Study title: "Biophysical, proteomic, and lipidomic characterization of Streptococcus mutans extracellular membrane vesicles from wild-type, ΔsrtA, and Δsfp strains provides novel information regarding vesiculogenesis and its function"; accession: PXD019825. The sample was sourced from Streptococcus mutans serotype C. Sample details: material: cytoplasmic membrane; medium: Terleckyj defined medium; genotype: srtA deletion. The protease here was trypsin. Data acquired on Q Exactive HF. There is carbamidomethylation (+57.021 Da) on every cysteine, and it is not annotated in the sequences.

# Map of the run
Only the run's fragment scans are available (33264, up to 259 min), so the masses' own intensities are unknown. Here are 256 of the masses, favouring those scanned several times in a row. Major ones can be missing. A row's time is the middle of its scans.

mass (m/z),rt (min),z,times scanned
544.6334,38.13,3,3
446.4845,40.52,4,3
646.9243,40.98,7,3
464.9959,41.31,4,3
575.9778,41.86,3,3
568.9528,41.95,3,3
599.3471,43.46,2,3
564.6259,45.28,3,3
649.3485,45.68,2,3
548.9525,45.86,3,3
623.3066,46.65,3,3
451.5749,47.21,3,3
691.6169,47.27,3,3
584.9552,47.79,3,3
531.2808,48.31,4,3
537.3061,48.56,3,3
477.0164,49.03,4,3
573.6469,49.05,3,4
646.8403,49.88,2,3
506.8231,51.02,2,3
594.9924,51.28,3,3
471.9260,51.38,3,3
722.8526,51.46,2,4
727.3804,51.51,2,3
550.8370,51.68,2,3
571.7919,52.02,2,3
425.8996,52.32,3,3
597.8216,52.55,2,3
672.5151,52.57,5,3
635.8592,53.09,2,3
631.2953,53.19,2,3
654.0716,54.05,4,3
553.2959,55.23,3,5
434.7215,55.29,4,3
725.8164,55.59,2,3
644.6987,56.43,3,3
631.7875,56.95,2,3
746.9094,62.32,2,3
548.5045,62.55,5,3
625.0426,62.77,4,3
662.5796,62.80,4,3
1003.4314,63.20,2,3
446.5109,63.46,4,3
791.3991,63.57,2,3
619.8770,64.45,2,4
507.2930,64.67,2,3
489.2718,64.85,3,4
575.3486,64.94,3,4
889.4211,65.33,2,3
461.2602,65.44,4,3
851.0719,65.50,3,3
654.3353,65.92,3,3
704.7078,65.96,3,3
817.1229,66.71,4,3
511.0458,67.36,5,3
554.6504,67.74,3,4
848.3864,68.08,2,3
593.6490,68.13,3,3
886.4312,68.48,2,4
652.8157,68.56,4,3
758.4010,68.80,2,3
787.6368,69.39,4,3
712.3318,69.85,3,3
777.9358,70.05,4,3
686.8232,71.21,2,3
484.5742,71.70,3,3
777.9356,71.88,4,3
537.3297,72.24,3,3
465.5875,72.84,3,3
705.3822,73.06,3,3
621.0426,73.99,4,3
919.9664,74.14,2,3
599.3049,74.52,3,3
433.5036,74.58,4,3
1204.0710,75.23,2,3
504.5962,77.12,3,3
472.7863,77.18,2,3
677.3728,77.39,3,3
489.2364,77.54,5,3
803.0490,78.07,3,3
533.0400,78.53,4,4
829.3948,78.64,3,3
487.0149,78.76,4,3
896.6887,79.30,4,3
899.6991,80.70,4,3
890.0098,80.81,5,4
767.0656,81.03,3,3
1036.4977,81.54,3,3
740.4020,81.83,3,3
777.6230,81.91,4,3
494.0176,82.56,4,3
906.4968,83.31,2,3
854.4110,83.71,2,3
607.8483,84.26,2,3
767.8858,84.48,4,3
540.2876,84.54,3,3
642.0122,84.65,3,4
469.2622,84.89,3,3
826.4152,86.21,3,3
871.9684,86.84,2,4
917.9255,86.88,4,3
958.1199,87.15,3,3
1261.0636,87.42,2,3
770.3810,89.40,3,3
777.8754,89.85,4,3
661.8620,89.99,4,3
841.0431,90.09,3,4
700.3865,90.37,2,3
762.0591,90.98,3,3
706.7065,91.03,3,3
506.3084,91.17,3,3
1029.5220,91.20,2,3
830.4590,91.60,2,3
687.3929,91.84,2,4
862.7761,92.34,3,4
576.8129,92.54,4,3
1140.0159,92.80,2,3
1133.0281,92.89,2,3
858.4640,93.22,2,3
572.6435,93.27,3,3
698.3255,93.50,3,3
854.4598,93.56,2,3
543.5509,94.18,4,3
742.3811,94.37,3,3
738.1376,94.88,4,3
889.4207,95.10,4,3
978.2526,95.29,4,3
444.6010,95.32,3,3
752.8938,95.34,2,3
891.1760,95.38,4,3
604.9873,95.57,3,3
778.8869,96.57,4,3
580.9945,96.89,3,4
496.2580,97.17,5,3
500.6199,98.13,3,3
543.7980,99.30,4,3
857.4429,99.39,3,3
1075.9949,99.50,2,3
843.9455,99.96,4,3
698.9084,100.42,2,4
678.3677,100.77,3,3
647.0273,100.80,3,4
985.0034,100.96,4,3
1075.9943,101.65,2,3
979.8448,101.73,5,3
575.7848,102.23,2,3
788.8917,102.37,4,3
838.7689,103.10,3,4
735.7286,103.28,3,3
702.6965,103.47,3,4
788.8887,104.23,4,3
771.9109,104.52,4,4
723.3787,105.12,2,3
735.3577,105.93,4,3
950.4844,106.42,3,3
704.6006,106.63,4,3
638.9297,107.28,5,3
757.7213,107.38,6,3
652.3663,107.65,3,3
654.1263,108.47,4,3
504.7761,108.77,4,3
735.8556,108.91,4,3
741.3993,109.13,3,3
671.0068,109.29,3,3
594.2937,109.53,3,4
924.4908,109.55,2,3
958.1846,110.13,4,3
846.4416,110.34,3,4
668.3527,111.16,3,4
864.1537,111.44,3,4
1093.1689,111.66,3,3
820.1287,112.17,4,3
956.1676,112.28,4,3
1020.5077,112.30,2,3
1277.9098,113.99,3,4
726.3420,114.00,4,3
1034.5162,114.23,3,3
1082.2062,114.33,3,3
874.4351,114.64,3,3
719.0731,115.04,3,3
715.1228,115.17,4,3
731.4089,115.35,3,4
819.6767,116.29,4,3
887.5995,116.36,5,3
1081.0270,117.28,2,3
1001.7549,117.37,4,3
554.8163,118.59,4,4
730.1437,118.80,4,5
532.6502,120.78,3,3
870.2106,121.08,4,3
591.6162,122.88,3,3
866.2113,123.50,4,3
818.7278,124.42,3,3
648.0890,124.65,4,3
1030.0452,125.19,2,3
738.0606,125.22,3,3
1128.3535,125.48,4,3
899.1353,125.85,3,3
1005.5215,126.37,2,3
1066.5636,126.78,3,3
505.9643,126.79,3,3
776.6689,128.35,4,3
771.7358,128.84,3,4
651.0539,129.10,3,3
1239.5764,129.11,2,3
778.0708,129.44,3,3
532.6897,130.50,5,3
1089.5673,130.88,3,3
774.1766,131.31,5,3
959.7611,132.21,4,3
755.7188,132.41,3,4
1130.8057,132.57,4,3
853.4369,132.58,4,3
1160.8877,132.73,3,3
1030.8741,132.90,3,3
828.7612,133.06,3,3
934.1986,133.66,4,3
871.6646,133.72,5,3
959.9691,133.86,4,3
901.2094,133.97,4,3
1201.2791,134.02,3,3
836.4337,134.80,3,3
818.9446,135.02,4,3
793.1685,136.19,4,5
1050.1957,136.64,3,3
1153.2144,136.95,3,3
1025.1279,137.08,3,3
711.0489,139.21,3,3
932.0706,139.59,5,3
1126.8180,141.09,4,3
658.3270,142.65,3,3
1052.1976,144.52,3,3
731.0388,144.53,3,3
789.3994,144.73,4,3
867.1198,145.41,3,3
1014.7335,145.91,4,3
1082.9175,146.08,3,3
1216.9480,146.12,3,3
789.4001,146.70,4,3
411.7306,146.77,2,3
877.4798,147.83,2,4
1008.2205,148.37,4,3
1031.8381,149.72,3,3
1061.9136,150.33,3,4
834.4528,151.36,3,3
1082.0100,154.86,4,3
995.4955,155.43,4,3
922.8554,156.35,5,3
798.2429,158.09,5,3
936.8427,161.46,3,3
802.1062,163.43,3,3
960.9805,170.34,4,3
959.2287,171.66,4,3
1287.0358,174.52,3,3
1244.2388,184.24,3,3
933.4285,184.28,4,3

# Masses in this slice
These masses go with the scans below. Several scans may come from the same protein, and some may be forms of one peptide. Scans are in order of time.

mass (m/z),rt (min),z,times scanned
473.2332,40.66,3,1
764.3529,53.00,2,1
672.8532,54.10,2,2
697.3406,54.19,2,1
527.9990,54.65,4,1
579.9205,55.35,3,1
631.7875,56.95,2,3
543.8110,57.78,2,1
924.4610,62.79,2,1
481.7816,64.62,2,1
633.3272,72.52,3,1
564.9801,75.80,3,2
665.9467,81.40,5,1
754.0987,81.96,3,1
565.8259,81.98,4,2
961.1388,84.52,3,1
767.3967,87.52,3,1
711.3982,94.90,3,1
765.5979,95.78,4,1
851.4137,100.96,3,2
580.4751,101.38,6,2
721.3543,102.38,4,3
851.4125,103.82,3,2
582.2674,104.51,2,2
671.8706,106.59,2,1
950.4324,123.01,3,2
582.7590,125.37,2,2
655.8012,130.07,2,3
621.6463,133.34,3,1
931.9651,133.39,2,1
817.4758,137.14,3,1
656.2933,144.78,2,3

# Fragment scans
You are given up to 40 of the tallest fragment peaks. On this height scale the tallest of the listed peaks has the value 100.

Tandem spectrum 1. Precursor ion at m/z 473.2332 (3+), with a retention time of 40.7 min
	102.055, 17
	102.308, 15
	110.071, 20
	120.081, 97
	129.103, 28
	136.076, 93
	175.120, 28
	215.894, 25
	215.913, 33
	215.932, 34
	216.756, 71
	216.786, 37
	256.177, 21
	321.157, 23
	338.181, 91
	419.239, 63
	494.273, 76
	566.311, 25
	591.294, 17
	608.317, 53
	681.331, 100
Peak labels: [(102.055, "Imm-E"), (120.081, "b2-NH3++"), (136.076, "Imm-Y"), (175.120, "y1"), (256.177, "b2"), (321.157, "y2-NH3"), (338.181, "y2"), (419.239, "b3"), (494.273, "y4"), (566.311, "b4"), (591.294, "y5-NH3"), (608.317, "y5"), (681.331, "b5")]
What it could be:
1) RVYFDENGVYR (prob. 99%)

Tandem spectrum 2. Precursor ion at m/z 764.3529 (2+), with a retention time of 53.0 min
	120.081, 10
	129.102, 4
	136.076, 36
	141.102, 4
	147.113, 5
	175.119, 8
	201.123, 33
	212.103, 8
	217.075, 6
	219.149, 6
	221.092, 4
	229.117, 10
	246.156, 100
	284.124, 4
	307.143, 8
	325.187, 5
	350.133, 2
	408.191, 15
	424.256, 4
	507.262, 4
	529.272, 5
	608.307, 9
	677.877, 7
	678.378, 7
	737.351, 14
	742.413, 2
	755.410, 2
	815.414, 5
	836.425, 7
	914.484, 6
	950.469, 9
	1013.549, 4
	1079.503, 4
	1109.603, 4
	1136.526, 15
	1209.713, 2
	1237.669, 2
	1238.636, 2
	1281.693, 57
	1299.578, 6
Peak labels: [(129.102, "y1-H2O"), (136.076, "Imm-Y"), (147.113, "y1"), (201.123, "a2"), (229.117, "b2"), (307.143, "y2"), (350.133, "internal YGE"), (408.191, "y3"), (507.262, "y4"), (608.307, "y5"), (737.351, "y6"), (836.425, "y7"), (950.469, "y8"), (1079.503, "y9"), (1136.526, "y10"), (1299.578, "y11")]
What it could be:
1) DIYGENVETVTCK (prob. 99%)

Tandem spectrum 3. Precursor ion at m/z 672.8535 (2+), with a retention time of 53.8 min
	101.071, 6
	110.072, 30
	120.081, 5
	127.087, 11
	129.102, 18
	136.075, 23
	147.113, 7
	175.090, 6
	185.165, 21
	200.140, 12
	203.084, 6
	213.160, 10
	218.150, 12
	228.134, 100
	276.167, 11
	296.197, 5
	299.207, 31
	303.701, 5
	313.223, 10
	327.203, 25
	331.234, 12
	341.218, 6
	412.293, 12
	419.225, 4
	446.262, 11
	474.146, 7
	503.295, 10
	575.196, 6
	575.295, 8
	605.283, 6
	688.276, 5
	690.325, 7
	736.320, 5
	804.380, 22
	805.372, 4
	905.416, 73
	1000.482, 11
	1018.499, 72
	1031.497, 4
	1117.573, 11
Peak labels: [(129.102, "y1-H2O"), (147.113, "y1"), (185.165, "internal LV-CO"), (200.140, "a3"), (213.160, "internal LV"), (218.150, "y2"), (228.134, "b3"), (299.207, "a4"), (313.223, "y3-H2O"), (327.203, "b4"), (331.234, "y3"), (446.262, "y4"), (474.146, "internal NDED"), (575.295, "y5"), (690.325, "y6"), (804.380, "y7"), (905.416, "y8"), (1000.482, "y9-H2O"), (1018.499, "y9"), (1117.573, "y10")]
What it could be:
1) GGLVLTNDEDLAK (prob. 99%)

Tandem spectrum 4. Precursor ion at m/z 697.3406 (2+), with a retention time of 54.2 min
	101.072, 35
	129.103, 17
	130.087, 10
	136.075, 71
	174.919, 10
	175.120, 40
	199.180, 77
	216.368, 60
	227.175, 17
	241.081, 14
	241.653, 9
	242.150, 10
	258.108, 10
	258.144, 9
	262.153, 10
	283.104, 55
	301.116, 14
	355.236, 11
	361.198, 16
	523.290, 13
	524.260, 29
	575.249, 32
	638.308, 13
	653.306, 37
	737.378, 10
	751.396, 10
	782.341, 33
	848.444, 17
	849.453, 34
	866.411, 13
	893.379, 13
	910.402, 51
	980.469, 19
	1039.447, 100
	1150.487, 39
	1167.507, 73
Peak labels: [(101.072, "Imm-Q"), (136.075, "Imm-Y"), (175.120, "y1"), (199.180, "a2"), (227.175, "b2"), (242.150, "internal LQ"), (258.108, "internal QE"), (355.236, "b3"), (361.198, "y2"), (524.260, "y3"), (575.249, "y8-H2O++"), (653.306, "y4"), (782.341, "y5"), (893.379, "y6-NH3"), (910.402, "y6"), (1039.447, "y7"), (1150.487, "y8-NH3"), (1167.507, "y8")]
What it could be:
1) ILQEQEEYWR (prob. 99%)

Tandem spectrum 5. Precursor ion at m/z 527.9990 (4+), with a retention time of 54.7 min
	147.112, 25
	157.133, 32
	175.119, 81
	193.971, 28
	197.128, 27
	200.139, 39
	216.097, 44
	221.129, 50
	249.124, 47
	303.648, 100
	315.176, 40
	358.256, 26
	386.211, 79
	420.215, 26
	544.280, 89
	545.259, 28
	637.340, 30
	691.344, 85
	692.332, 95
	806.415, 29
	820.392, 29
Peak labels: nothing assigned
What it could be: unassigned

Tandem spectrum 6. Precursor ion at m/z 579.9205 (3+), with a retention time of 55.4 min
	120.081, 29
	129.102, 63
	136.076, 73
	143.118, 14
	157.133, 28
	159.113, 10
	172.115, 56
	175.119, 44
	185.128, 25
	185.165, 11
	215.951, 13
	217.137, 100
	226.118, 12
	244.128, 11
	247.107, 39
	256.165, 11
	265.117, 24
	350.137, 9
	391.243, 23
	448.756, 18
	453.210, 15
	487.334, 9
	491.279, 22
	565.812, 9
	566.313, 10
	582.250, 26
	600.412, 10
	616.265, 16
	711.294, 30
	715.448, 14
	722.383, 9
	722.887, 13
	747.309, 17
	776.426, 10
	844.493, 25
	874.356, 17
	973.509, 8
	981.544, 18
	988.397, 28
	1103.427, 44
Peak labels: [(120.081, "Imm-F"), (136.076, "Imm-Y"), (175.119, "y1"), (217.137, "a2"), (244.128, "internal DK"), (453.210, "y3"), (582.250, "y4"), (616.265, "y9++"), (711.294, "y5"), (747.309, "y11++"), (874.356, "y6"), (988.397, "y7"), (1103.427, "y8")]
What it could be:
1) MIFDKDNYEEYDR (prob. 99%)
Probable co-eluting peptide: EYADYLHEDLAIRK (3+, m/z 579.29): y4 487.334, y6 715.448, y7 844.493, y8 981.544

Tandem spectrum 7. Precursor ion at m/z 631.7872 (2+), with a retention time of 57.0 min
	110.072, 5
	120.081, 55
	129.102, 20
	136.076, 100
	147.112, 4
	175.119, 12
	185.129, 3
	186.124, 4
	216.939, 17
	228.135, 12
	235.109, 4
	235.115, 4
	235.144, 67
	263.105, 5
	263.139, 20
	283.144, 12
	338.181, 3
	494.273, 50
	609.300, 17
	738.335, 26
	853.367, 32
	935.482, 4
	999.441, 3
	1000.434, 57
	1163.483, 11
Compared with scan 1, this peptide measures about 155.12 Da lighter. Recurring here: scan 1's y1, y2 and y4.
Peak labels: [(120.081, "Imm-F"), (136.076, "Imm-Y"), (175.119, "y1"), (235.144, "a2"), (263.139, "b2"), (338.181, "y2"), (494.273, "y4"), (609.300, "y5"), (738.335, "y6"), (853.367, "y7"), (1000.434, "y8"), (1163.483, "y9")]
What it could be:
1) VYFDEN(+0.98)GVYR (prob. 99%)

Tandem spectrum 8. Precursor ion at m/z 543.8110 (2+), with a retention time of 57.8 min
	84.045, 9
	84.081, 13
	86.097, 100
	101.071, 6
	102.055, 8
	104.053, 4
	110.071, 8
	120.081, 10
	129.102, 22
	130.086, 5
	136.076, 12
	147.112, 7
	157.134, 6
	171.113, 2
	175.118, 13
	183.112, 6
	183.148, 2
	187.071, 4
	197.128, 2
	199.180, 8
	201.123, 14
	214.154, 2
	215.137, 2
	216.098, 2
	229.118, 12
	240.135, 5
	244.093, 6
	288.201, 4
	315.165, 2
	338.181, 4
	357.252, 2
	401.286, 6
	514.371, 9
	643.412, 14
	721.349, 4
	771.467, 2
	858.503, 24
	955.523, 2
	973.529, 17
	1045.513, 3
Peak labels: [(84.045, "Imm-E-H2O"), (86.097, "Imm-L/I"), (101.071, "Imm-Q"), (102.055, "Imm-E"), (175.118, "y1"), (201.123, "a2"), (216.098, "internal SQ"), (229.118, "b2"), (288.201, "y2"), (401.286, "y3"), (514.371, "y4"), (643.412, "y5"), (771.467, "y6"), (858.503, "y7"), (955.523, "y8-H2O"), (973.529, "y8")]
What it could be:
1) IDSQELLLR (prob. 99%)

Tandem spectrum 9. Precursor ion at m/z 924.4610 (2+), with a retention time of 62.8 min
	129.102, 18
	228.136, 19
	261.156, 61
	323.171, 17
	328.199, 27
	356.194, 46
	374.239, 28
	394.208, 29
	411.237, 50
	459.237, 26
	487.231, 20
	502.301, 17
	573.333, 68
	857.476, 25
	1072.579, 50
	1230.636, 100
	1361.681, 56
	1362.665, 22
Peak labels: [(129.102, "y1-H2O"), (228.136, "b3"), (261.156, "y2"), (328.199, "a5"), (356.194, "b5"), (374.239, "y3"), (459.237, "a6"), (487.231, "b6"), (502.301, "y4"), (573.333, "y5"), (857.476, "y8"), (1072.579, "y10"), (1230.636, "y12"), (1361.681, "y13")]
What it could be:
1) GGLGAMMGTSQANVAQINK (prob. 99%)

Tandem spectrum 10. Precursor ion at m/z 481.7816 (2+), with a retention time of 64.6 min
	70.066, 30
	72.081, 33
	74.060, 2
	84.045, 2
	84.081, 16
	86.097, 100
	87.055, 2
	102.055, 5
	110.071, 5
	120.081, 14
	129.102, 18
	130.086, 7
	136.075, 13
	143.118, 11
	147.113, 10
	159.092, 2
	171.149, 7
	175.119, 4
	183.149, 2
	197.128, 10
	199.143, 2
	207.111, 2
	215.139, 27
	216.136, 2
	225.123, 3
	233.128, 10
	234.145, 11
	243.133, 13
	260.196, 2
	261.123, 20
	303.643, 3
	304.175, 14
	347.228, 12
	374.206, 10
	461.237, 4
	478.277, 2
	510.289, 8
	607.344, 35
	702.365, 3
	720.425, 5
Peak labels: [(70.066, "Imm-P"), (84.045, "Imm-E-H2O"), (84.081, "Imm-K-NH3"), (86.097, "Imm-L/I"), (102.055, "a1"), (129.102, "y1-H2O"), (130.086, "y1-NH3"), (136.075, "Imm-Y"), (147.113, "y1"), (215.139, "a2"), (216.136, "y2-H2O"), (225.123, "b2-H2O"), (233.128, "internal PY-CO"), (234.145, "y2"), (243.133, "b2"), (261.123, "internal PY"), (304.175, "y5++"), (347.228, "y3"), (374.206, "internal LPY"), (461.237, "internal PYLS"), (510.289, "y4"), (607.344, "y5"), (720.425, "y6")]
What it could be:
1) ELLPYLSK (prob. 99%)

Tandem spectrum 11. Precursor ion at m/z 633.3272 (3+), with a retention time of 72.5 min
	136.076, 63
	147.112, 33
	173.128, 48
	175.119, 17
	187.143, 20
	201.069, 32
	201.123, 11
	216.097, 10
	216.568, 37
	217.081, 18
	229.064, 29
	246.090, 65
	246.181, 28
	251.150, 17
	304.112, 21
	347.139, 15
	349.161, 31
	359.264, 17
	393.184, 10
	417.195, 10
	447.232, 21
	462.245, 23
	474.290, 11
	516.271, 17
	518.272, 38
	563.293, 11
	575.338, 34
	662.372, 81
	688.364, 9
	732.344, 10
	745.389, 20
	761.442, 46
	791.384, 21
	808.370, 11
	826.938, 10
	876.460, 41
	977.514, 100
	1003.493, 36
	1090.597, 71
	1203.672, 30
Peak labels: [(147.112, "y1"), (216.097, "internal NT"), (217.081, "internal TD"), (229.064, "b2-NH3"), (246.090, "b2"), (246.181, "y2"), (251.150, "internal HL"), (304.112, "internal STD"), (347.139, "b3"), (349.161, "internal PNH"), (359.264, "y3"), (417.195, "internal STDL"), (462.245, "internal PNHL"), (474.290, "y4"), (575.338, "y5"), (662.372, "y6"), (761.442, "y7"), (808.370, "b7"), (826.938, "y15++"), (876.460, "y8"), (977.514, "y9"), (1090.597, "y10"), (1203.672, "y11")]
What it could be:
1) MNTPNHLITDVSTDLVK (prob. 99%)

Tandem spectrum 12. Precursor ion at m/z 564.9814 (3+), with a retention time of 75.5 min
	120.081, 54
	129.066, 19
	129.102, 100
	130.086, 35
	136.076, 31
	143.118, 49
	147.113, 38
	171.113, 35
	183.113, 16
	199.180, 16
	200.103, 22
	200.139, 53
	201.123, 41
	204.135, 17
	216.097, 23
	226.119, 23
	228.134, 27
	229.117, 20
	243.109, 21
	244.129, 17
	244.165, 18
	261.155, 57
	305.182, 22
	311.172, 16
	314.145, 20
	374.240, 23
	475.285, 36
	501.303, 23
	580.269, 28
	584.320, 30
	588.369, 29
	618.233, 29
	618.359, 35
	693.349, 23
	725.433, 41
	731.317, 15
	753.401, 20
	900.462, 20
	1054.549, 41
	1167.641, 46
Peak labels: [(129.102, "y1-H2O"), (130.086, "y1-NH3"), (143.118, "a2"), (147.113, "y1"), (171.113, "b2"), (200.103, "internal AQ"), (200.139, "internal NI-CO"), (201.123, "internal LD-CO"), (228.134, "internal NI"), (229.117, "internal LD"), (243.109, "internal QN"), (244.129, "y2-NH3"), (261.155, "y2"), (314.145, "internal AQN"), (374.240, "y3"), (475.285, "y4"), (584.320, "y10++"), (588.369, "y5"), (725.433, "y6"), (753.401, "y13-NH3++"), (1054.549, "y9"), (1167.641, "y10")]
What it could be:
1) VAQNILDDVHITLNK (prob. 99%)

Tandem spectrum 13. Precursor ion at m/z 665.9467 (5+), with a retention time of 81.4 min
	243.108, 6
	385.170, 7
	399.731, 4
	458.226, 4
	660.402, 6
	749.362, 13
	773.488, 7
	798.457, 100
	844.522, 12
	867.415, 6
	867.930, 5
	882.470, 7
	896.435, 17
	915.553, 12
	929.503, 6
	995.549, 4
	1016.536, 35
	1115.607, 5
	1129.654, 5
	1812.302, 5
Peak labels: [(243.108, "b2"), (749.362, "y7"), (867.415, "y15++"), (896.435, "y8")]
What it could be:
1) NQQILEDARPSIIITDEKNHLFGEESSLK via the M+1 peak (prob. 55%)

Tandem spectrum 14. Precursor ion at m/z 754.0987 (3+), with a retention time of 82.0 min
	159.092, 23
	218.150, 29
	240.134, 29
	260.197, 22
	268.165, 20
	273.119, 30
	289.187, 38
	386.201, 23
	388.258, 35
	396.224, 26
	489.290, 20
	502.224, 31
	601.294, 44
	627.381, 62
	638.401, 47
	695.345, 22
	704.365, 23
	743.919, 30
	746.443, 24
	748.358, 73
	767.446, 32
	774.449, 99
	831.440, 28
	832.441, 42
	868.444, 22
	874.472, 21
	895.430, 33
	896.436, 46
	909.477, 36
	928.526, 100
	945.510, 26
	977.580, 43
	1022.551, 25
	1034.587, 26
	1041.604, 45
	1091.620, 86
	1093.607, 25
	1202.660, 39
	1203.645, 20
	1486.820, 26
Peak labels: [(218.150, "y2"), (268.165, "internal PGL"), (273.119, "internal NSA"), (289.187, "y3"), (386.201, "internal INSA"), (388.258, "y4"), (396.224, "internal PGLQ"), (489.290, "y9++"), (627.381, "b6"), (638.401, "y6"), (743.919, "y15++"), (767.446, "y7"), (774.449, "b7"), (928.526, "b9"), (977.580, "y9"), (1034.587, "y10"), (1041.604, "b10"), (1091.620, "y11"), (1202.660, "y12-NH3"), (1486.820, "y15")]
What it could be:
1) KINSAIFPGLQGGPLEHIVAAK (prob. 99%)
Probable co-eluting peptide: RTDEVFFTSGGTEGDNWVIK (3+, m/z 753.36): y2 260.197, b4 502.224, b5 601.294, b6 748.358, y7 831.440, b7 895.430

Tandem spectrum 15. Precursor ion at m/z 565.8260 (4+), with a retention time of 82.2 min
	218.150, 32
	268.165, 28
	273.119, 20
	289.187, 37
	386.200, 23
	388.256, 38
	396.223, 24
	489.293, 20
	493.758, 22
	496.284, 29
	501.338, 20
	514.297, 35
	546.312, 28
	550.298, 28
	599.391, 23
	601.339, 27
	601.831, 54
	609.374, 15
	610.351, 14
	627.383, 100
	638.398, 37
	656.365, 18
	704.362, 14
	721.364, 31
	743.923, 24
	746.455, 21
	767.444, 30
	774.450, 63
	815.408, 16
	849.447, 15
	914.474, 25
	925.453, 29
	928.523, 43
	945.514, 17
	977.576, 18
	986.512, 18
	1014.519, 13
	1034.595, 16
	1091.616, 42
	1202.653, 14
The same neutral mass as scan 14, in a different charge state and at about the same time. The peaks in common include scan 14's y4, y6, y7, y9, y9++, y10, y11 and y15++.
Peak labels: [(218.150, "y2"), (268.165, "internal PGL"), (273.119, "internal NSA"), (289.187, "y3"), (386.200, "internal INSA"), (388.256, "y4"), (396.223, "internal PGLQ"), (489.293, "y9++"), (496.284, "y15+++"), (501.338, "y5"), (514.297, "b5"), (546.312, "y11++"), (599.391, "a6"), (601.339, "y12-H2O++"), (601.831, "y12-NH3++"), (609.374, "b6-H2O"), (627.383, "b6"), (638.398, "y6"), (743.923, "y15++"), (746.455, "a7"), (767.444, "y7"), (774.450, "b7"), (928.523, "b9"), (977.576, "y9"), (1034.595, "y10"), (1091.616, "y11"), (1202.653, "y12-NH3")]
What it could be:
1) KINSAIFPGLQGGPLEHIVAAK (prob. 99%)

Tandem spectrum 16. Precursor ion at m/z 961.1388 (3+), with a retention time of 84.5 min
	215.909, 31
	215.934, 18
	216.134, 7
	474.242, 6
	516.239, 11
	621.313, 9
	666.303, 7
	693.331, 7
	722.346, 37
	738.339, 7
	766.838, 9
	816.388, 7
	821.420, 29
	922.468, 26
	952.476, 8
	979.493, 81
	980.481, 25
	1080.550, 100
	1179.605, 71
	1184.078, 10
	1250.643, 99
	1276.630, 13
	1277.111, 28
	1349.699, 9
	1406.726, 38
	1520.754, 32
Peak labels: [(216.134, "internal SK"), (474.242, "y4"), (516.239, "b5"), (621.313, "y5"), (722.346, "y6"), (738.339, "b12++"), (766.838, "b13++"), (816.388, "b14++"), (821.420, "y7"), (922.468, "y8"), (979.493, "y9"), (980.481, "b18++"), (1080.550, "y10"), (1179.605, "y11"), (1250.643, "y12"), (1276.630, "y23++"), (1349.699, "y13"), (1406.726, "y14"), (1520.754, "y15")]
What it could be:
1) NSKGEWFLFDHNGVAVTGTVTFNGQR (prob. 99%)

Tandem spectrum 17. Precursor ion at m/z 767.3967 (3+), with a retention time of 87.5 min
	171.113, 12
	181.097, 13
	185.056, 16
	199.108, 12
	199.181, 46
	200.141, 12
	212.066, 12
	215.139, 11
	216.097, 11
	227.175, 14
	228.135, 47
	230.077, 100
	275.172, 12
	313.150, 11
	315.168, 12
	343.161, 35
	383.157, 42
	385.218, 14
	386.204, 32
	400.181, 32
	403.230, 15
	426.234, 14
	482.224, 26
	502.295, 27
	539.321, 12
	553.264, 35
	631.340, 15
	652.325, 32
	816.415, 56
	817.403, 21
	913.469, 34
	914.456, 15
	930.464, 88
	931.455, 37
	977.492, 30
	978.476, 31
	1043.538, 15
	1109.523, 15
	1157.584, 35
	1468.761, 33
Peak labels: nothing assigned
What it could be: none found

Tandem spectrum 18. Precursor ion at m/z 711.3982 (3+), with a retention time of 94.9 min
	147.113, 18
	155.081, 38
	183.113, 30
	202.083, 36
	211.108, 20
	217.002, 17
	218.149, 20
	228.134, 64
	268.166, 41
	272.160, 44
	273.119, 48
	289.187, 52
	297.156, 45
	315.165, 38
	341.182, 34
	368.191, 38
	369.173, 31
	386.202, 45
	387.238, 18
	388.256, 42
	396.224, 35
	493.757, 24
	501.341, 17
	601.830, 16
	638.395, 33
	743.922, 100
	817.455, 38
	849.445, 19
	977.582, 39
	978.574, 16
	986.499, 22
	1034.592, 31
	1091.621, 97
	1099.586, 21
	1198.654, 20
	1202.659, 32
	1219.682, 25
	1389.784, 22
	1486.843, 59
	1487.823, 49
Relative to scan 14, the neutral mass is about 128.10 Da lighter. Recurring here: scan 14's y3, y4, y6, y9, y10, y11, y15 and y15++.
Peak labels: [(147.113, "y1"), (155.081, "internal PG"), (202.083, "internal NS"), (211.108, "b2-NH3"), (218.149, "y2"), (228.134, "b2"), (268.166, "internal PGL"), (272.160, "y3-NH3"), (273.119, "internal NSA"), (289.187, "y3"), (297.156, "b3-H2O"), (315.165, "b3"), (368.191, "b4-H2O"), (369.173, "b4-NH3"), (386.202, "b4"), (388.256, "y4"), (396.224, "internal PGLQ"), (501.341, "y5"), (601.830, "y12-NH3++"), (638.395, "y6"), (743.922, "y15++"), (817.455, "y16++"), (977.582, "y9"), (1034.592, "y10"), (1091.621, "y11"), (1202.659, "y12-NH3"), (1219.682, "y12"), (1389.784, "y14"), (1486.843, "y15")]
What it could be:
1) INSAIFPGLQGGPLEHIVAAK (prob. 99%)

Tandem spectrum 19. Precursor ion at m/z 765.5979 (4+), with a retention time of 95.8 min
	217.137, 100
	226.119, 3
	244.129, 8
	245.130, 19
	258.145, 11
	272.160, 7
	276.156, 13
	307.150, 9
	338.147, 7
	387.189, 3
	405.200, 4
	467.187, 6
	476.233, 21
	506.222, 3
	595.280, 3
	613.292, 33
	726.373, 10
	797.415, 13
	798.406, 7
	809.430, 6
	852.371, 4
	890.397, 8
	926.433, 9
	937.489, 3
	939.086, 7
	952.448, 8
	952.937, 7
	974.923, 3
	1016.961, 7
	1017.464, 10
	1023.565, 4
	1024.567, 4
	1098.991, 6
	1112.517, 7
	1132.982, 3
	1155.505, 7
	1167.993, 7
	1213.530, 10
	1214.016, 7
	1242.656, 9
Peak labels: [(217.137, "a2"), (244.129, "internal DK"), (245.130, "b2"), (258.145, "y2-H2O"), (276.156, "y2"), (307.150, "y5++"), (338.147, "internal HAE"), (387.189, "y3-H2O"), (405.200, "y3"), (467.187, "internal HAEE"), (476.233, "y4"), (506.222, "internal FDKD"), (595.280, "y5-H2O"), (613.292, "y5"), (726.373, "y6"), (797.415, "y7"), (939.086, "y22+++"), (952.448, "y15++"), (1016.961, "y16++"), (1017.464, "y16++ 13C"), (1112.517, "y9"), (1155.505, "y18++")]
What it could be:
1) MIFDKDNYEEYDREVWEAIHAEEK (prob. 90%)

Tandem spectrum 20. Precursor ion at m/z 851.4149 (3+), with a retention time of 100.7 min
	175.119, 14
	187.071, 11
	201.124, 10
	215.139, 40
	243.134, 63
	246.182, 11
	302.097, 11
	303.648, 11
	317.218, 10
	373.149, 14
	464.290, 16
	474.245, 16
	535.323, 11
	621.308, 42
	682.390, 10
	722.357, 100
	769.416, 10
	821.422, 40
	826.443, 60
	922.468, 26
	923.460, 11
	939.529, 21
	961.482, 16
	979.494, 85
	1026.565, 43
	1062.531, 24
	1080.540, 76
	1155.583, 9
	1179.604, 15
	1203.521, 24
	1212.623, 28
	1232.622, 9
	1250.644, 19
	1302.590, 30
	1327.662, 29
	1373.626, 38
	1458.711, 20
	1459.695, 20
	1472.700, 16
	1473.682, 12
Relative to scan 16, this peptide measures about 329.17 Da lighter. Recurring here: scan 16's y5, y6, y7, y8, y9, y10, y11 and y12. Shifted by that mass: scan 16's b5 to 187.071 (b2 here).
Peak labels: [(175.119, "y1"), (187.071, "b2"), (201.124, "internal VT"), (373.149, "b3"), (474.245, "y4"), (621.308, "y5"), (722.357, "y6"), (821.422, "y7"), (922.468, "y8"), (961.482, "y9-H2O"), (979.494, "y9"), (1062.531, "y10-H2O"), (1080.540, "y10"), (1179.604, "y11"), (1203.521, "b10"), (1232.622, "y12-H2O"), (1250.644, "y12"), (1302.590, "b11"), (1373.626, "b12"), (1472.700, "b13")]
What it could be:
1) GEWFLFDHNGVAVTGTVTFNGQR (prob. 99%)

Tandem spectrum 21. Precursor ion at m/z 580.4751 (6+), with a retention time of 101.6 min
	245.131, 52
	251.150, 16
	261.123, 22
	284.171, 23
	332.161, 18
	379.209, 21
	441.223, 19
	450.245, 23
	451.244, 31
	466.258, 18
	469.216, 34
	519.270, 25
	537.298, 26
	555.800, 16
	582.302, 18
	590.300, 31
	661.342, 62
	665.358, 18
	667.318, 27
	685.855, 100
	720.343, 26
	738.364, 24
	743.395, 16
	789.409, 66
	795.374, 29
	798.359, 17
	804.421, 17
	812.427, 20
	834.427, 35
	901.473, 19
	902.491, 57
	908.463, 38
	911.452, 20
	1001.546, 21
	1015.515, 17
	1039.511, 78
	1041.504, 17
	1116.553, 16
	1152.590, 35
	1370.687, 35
Peak labels: [(245.131, "b2"), (251.150, "internal HI"), (261.123, "internal PY"), (284.171, "y2"), (332.161, "internal PYA"), (379.209, "internal HIAG"), (469.216, "internal PYAH"), (555.800, "y10++"), (582.302, "internal PYAHI"), (685.855, "y12++"), (789.409, "y7"), (798.359, "b7"), (902.491, "y8"), (911.452, "b8"), (1039.511, "b10"), (1152.590, "b11")]
What it could be:
1) LMVDMAHIAGLVAAGLHPNPVPYAHITTTTTHK (prob. 90%)

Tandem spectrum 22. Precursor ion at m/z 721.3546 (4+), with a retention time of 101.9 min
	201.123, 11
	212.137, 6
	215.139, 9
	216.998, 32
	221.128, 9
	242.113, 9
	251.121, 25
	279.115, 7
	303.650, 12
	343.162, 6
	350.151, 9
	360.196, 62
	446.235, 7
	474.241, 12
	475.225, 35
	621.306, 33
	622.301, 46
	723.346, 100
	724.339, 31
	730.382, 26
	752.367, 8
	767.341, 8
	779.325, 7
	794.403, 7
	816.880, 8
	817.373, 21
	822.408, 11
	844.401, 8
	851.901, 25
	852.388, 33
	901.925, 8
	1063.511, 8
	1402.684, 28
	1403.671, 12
Against scan 16, this peptide measures about 0.99 Da heavier. Shifted by that mass: scan 16's y4 to 475.225, y5 to 622.301, y6 to 723.346, y7 to 822.408.
Peak labels: [(201.123, "internal VT"), (360.196, "y3"), (475.225, "y4"), (622.301, "y5"), (723.346, "y6"), (752.367, "y15-H2O++"), (822.408, "y7"), (851.901, "b15++"), (1063.511, "y10-H2O")]
What it could be:
1) NSKGEWFLFDHNGVAVTGTVTFN(+0.98)GQR (prob. 55%)

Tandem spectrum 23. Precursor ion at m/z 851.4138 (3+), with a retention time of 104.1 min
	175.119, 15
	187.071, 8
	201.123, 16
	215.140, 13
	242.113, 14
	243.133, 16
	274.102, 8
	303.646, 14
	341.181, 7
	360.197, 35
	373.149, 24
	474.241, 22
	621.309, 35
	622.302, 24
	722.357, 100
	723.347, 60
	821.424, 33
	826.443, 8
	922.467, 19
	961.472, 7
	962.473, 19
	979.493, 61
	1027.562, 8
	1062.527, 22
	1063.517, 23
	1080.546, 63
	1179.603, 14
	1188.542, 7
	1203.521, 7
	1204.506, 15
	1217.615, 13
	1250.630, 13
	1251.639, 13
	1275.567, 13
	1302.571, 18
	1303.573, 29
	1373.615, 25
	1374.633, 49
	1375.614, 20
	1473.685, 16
The same precursor as scan 20, but 3 min later. The peaks in common include scan 20's y5, y6, y7, y8, y9, y10, y11 and y12.
Peak labels: [(175.119, "y1"), (187.071, "b2"), (201.123, "internal VT"), (360.197, "y3"), (373.149, "b3"), (474.241, "y4"), (621.309, "y5"), (722.357, "y6"), (821.424, "y7"), (922.467, "y8"), (961.472, "y9-H2O"), (962.473, "y9-NH3"), (979.493, "y9"), (1062.527, "y10-H2O"), (1063.517, "y10-NH3"), (1080.546, "y10"), (1179.603, "y11"), (1203.521, "b10"), (1250.630, "y12"), (1251.639, "y12 13C"), (1302.571, "b11"), (1373.615, "b12")]
What it could be:
1) GEWFLFDHNGVAVTGTVTFNGQR (prob. 99%)

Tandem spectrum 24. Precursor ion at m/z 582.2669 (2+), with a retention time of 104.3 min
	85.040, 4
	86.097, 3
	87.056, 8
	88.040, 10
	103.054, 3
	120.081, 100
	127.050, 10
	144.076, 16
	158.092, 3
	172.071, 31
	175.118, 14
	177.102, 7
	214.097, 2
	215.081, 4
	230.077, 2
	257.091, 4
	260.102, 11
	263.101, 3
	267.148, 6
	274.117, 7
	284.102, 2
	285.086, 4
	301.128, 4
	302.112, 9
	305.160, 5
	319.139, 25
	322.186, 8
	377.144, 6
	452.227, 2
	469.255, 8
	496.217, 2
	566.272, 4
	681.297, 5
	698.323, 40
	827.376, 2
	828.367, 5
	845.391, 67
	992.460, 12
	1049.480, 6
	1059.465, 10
Peak labels: [(87.056, "a1"), (88.040, "Imm-D"), (120.081, "Imm-F"), (144.076, "a2"), (158.092, "y1-NH3"), (172.071, "b2"), (175.118, "y1"), (230.077, "internal DN"), (263.101, "internal FD"), (301.128, "b3-H2O"), (302.112, "b3-NH3"), (305.160, "y2-NH3"), (319.139, "b3"), (322.186, "y2"), (377.144, "internal FDN"), (452.227, "y3-NH3"), (469.255, "y3"), (566.272, "y4-NH3"), (681.297, "y5-NH3"), (698.323, "y5"), (827.376, "y6-H2O"), (828.367, "y6-NH3"), (845.391, "y6"), (992.460, "y7"), (1049.480, "y8")]
What it could be:
1) NGFFDNFFR (prob. 99%)

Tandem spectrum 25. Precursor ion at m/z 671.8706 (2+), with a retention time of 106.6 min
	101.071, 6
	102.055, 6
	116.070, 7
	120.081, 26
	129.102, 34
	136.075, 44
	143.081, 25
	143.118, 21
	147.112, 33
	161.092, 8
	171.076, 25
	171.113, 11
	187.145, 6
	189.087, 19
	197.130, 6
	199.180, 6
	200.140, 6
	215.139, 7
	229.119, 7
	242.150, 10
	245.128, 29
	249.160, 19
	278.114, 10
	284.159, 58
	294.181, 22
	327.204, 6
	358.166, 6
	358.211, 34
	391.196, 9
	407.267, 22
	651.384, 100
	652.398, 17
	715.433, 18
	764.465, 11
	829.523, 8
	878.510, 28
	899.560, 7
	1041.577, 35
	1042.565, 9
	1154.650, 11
Peak labels: [(120.081, "Imm-F"), (129.102, "y1-H2O"), (136.075, "Imm-Y"), (147.112, "y1"), (161.092, "a2"), (171.076, "b2-H2O"), (187.145, "internal TL-CO"), (189.087, "b2"), (197.130, "internal TL-H2O"), (215.139, "internal TL"), (245.128, "internal PF"), (278.114, "internal YN"), (284.159, "b3-H2O"), (294.181, "y2"), (358.211, "internal IPF"), (391.196, "internal LYN"), (407.267, "y3"), (651.384, "y5"), (764.465, "y6"), (878.510, "y7"), (1041.577, "y8"), (1154.650, "y9")]
What it could be:
1) STLYNIPFIFK (prob. 90%)

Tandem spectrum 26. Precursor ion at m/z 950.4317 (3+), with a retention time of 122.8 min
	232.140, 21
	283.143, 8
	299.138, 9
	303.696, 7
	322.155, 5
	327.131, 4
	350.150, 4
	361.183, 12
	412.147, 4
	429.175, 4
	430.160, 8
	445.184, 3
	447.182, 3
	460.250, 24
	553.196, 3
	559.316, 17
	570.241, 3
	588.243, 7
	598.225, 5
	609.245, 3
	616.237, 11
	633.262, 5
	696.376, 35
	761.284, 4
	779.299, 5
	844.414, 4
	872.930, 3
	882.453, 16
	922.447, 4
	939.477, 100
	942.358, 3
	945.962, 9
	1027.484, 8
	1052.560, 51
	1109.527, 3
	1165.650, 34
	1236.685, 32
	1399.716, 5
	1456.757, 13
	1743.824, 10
Peak labels: [(232.140, "y2"), (299.138, "internal YY-CO"), (322.155, "internal WY-CO"), (327.131, "internal YY"), (350.150, "internal WY"), (361.183, "y3"), (429.175, "b5-H2O"), (430.160, "b5-NH3"), (445.184, "internal SGNW"), (447.182, "b5"), (460.250, "y4"), (559.316, "y5"), (616.237, "b6-NH3"), (633.262, "b6"), (696.376, "y6"), (779.299, "b7-NH3"), (882.453, "y7"), (922.447, "y8-NH3"), (939.477, "y8"), (942.358, "b8-NH3"), (945.962, "y17++"), (1027.484, "y18++"), (1052.560, "y9"), (1165.650, "y10"), (1236.685, "y11"), (1456.757, "y13"), (1743.824, "y16")]
What it could be:
1) TSSGNWYYFGN(+0.98)DGYALIGWHVVEGR (prob. 90%)

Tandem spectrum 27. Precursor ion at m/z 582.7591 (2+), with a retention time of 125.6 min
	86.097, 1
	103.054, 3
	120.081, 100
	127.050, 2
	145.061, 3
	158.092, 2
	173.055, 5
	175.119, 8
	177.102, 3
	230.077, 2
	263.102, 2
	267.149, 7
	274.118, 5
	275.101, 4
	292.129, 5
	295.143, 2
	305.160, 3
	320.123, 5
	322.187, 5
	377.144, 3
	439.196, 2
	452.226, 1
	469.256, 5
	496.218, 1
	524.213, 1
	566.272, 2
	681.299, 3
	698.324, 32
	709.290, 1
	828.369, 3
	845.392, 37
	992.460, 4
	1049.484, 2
Against scan 24, this peptide measures about 0.98 Da heavier. The peaks in common include scan 24's y1, y2, y3, y5, y6, y7 and y8. Shifted by that mass: scan 24's b2 to 173.055, b3 to 320.123.
Peak labels: [(120.081, "Imm-F"), (145.061, "a2"), (158.092, "y1-NH3"), (173.055, "b2"), (175.119, "y1"), (230.077, "internal DN"), (263.102, "internal FD"), (267.149, "internal FF-CO"), (292.129, "a3"), (295.143, "internal FF"), (305.160, "y2-NH3"), (320.123, "b3"), (322.187, "y2"), (377.144, "internal FDN"), (452.226, "y3-NH3"), (469.256, "y3"), (524.213, "internal FFDN"), (566.272, "y4-NH3"), (681.299, "y5-NH3"), (698.324, "y5"), (828.369, "y6-NH3"), (845.392, "y6"), (992.460, "y7"), (1049.484, "y8")]
What it could be:
1) N(+0.98)GFFDNFFR (prob. 99%)

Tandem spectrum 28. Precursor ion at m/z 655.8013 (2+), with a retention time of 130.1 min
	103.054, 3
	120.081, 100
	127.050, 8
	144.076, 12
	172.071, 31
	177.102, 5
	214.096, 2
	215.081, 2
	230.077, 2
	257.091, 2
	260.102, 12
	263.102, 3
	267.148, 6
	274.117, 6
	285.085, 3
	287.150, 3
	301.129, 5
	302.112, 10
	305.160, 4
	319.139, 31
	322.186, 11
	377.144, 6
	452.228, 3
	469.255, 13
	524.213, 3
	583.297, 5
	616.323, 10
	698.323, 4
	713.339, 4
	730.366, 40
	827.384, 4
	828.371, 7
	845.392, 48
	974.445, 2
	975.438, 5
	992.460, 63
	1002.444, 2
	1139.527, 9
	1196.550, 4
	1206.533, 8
Against scan 24, the neutral mass is about 147.07 Da heavier. Recurring here: scan 24's b2 and b3. Moved by the same mass: that scan's y1 to 322.186 (y2 here), y2 to 469.255 (y3 here), y3 to 616.323 (y4 here), y5 to 845.392 (y6 here), y6 to 992.460 (y7 here).
Peak labels: [(120.081, "Imm-F"), (144.076, "a2"), (172.071, "b2"), (230.077, "internal DN"), (263.102, "internal FD"), (301.129, "b3-H2O"), (302.112, "b3-NH3"), (305.160, "y2-NH3"), (319.139, "b3"), (322.186, "y2"), (377.144, "internal FDN"), (452.228, "y3-NH3"), (469.255, "y3"), (524.213, "internal FFDN"), (616.323, "y4"), (713.339, "y5-NH3"), (730.366, "y5"), (827.384, "y6-H2O"), (828.371, "y6-NH3"), (845.392, "y6"), (974.445, "y7-H2O"), (975.438, "y7-NH3"), (992.460, "y7"), (1139.527, "y8"), (1196.550, "y9")]
What it could be:
1) NGFFDNFFRF (prob. 99%)

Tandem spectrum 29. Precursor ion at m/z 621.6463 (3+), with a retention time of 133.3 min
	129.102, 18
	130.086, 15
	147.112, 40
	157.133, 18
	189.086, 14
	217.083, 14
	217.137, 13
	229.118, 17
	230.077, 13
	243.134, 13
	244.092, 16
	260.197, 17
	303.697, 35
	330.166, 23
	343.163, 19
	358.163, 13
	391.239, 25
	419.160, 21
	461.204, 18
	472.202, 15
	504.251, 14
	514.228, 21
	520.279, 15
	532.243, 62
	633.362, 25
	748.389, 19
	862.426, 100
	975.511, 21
Peak labels: [(129.102, "y1-H2O"), (130.086, "y1-NH3"), (147.112, "y1"), (189.086, "a2"), (217.083, "b2"), (229.118, "internal DI"), (230.077, "internal ND"), (243.134, "internal LE"), (244.092, "internal GDA"), (260.197, "y2"), (330.166, "b3"), (343.163, "internal LND"), (358.163, "internal DLE"), (391.239, "y3"), (461.204, "b4"), (472.202, "internal NDLE"), (504.251, "a5"), (514.228, "b5-H2O"), (520.279, "y4"), (532.243, "b5"), (633.362, "y5"), (748.389, "y6"), (862.426, "y7"), (975.511, "y8")]
What it could be:
1) TDIMAIGDALNDLEMLK (prob. 99%)

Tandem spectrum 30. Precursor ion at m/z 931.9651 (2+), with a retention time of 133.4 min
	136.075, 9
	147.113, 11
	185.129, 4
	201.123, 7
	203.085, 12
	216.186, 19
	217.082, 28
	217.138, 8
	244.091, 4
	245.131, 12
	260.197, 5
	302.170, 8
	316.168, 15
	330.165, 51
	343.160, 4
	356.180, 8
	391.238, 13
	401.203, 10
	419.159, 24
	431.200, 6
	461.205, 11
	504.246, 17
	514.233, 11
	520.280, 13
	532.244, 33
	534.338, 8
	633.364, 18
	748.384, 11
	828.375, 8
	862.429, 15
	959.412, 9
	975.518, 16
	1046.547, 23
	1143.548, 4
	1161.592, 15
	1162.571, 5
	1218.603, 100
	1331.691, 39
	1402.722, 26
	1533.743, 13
The same neutral mass as scan 29, in a different charge state and at about the same time. Recurring here: that scan's y1, y2, y3, y4, y5, y6, y7 and y8.
Peak labels: [(147.113, "y1"), (185.129, "internal AI"), (203.085, "internal MA"), (217.082, "b2"), (217.138, "internal IM-CO"), (244.091, "internal GDA"), (245.131, "internal IM"), (260.197, "y2"), (302.170, "a3"), (316.168, "internal IMA"), (330.165, "b3"), (343.160, "internal LND"), (391.238, "y3"), (461.205, "b4"), (504.246, "a5"), (514.233, "b5-H2O"), (520.280, "y4"), (532.244, "b5"), (633.364, "y5"), (748.384, "y6"), (862.429, "y7"), (975.518, "y8"), (1046.547, "y9"), (1161.592, "y10"), (1218.603, "y11"), (1331.691, "y12"), (1402.722, "y13")]
What it could be:
1) TDIMAIGDALNDLEMLK (prob. 99%)

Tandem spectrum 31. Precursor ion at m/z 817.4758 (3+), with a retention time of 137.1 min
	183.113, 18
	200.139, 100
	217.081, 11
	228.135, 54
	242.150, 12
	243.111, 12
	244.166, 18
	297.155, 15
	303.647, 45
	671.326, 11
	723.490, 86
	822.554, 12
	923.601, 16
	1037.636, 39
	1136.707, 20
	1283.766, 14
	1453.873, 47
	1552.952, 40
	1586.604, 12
Peak labels: [(200.139, "a2"), (217.081, "internal SE"), (228.135, "b2"), (242.150, "internal LQ"), (244.166, "y2"), (297.155, "b3-H2O"), (723.490, "y6"), (822.554, "y7"), (923.601, "y8"), (1037.636, "y9"), (1136.707, "y10"), (1283.766, "y11"), (1453.873, "y13"), (1552.952, "y14")]
What it could be:
1) NLSELQNVVGLFVNTVPIRIPK (prob. 90%)

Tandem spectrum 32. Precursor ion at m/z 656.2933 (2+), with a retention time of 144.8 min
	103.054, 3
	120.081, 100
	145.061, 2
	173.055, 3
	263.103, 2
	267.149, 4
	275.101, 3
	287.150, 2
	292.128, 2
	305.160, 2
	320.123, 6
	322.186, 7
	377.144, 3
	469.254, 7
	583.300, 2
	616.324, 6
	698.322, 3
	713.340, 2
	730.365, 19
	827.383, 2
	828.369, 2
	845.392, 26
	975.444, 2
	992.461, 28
Compared with scan 28, this peptide measures about 0.98 Da heavier. Recurring here: that scan's y2, y3, y4, y5, y6 and y7. Shifted by that mass: scan 28's b2 to 173.055, b3 to 320.123.
Peak labels: [(120.081, "Imm-F"), (145.061, "a2"), (173.055, "b2"), (263.103, "internal FD"), (292.128, "a3"), (305.160, "y2-NH3"), (320.123, "b3"), (322.186, "y2"), (377.144, "internal FDN"), (469.254, "y3"), (616.324, "y4"), (713.340, "y5-NH3"), (730.365, "y5"), (827.383, "y6-H2O"), (828.369, "y6-NH3"), (845.392, "y6"), (992.461, "y7")]
What it could be:
1) N(+0.98)GFFDNFFRF (prob. 98%)

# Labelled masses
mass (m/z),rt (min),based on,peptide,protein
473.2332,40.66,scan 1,RVYFDENGVYR,gtfC
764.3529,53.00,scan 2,DIYGENVETVTCK,Gramicidin S synthetase (Q8DTJ6)
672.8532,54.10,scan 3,GGLVLTNDEDLAK,glyA
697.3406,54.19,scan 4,ILQEQEEYWR,Gramicidin S synthetase (Q8DTJ6)
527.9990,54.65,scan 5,not assigned,-
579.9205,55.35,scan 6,MIFDKDNYEEYDR,glyA
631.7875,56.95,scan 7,VYFDEN(+0.98)GVYR,gtfC
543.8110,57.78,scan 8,IDSQELLLR,Gramicidin S synthetase (Q8DTJ6)
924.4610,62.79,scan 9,GGLGAMMGTSQANVAQINK,ABC transporter permease (A0AAX1K4W8)
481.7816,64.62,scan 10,ELLPYLSK,cinA
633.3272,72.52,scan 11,MNTPNHLITDVSTDLVK,Gramicidin S synthetase (Q8DTJ6)
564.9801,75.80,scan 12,VAQNILDDVHITLNK,glyA
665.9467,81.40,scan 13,NQQILEDARPSIIITDEKNHLFGEESSLK via the M+1 peak (uncertain),"Gramicidin S synthetase (Q8DTJ6), if the peptide is right"
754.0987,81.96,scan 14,KINSAIFPGLQGGPLEHIVAAK,glyA
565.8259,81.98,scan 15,KINSAIFPGLQGGPLEHIVAAK,glyA
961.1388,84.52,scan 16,NSKGEWFLFDHNGVAVTGTVTFNGQR,gtfC
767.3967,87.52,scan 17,not assigned,-
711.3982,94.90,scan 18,INSAIFPGLQGGPLEHIVAAK,glyA
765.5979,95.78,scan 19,MIFDKDNYEEYDREVWEAIHAEEK,glyA
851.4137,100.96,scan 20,GEWFLFDHNGVAVTGTVTFNGQR,gtfC
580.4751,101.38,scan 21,LMVDMAHIAGLVAAGLHPNPVPYAHITTTTTHK,a variant or close relative of glyA
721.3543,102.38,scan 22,NSKGEWFLFDHNGVAVTGTVTFN(+0.98)GQR (uncertain),"gtfC, if the peptide is right"
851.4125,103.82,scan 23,GEWFLFDHNGVAVTGTVTFNGQR,gtfC
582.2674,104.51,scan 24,NGFFDNFFR,gtfC
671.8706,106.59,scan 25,STLYNIPFIFK,Gramicidin S synthetase (Q8DTJ6)
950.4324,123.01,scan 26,TSSGNWYYFGN(+0.98)DGYALIGWHVVEGR,gtfC
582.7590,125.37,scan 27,N(+0.98)GFFDNFFR,gtfC
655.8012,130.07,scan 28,NGFFDNFFRF,gtfC
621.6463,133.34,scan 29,TDIMAIGDALNDLEMLK,Cof-type HAD-IIB family hydrolase (A0AAX1K0Z1)
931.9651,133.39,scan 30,TDIMAIGDALNDLEMLK,Cof-type HAD-IIB family hydrolase (A0AAX1K0Z1)
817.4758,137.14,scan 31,NLSELQNVVGLFVNTVPIRIPK,Gramicidin S synthetase (Q8DTJ6)
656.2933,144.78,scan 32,N(+0.98)GFFDNFFRF,gtfC

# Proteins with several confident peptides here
- Scans 1, 7, 16, 20, 23, 24, 26, 27, 28 and 32: 7 peptides of Glucosyltransferase-SI (gtfC, P13470). These scans cover residues 1248-1273, 1378-1413 and 1446-1455 of its 1455 residues. Scan 22 may belong here too.
- Scans 2, 4, 8, 11, 25 and 31: 6 peptides of Gramicidin S synthetase (SMU_1341c, Q8DTJ6). These scans cover residues 1-17, 21-33, 709-717, 843-853, 996-1005 and 1082-1103 of its 1229 residues. Scan 13 may belong here too.
- Scans 3, 6, 12, 14, 15, 18, 19 and 21: 7 peptides of Serine hydroxymethyltransferase (glyA, Q8DU67) or of its close relatives.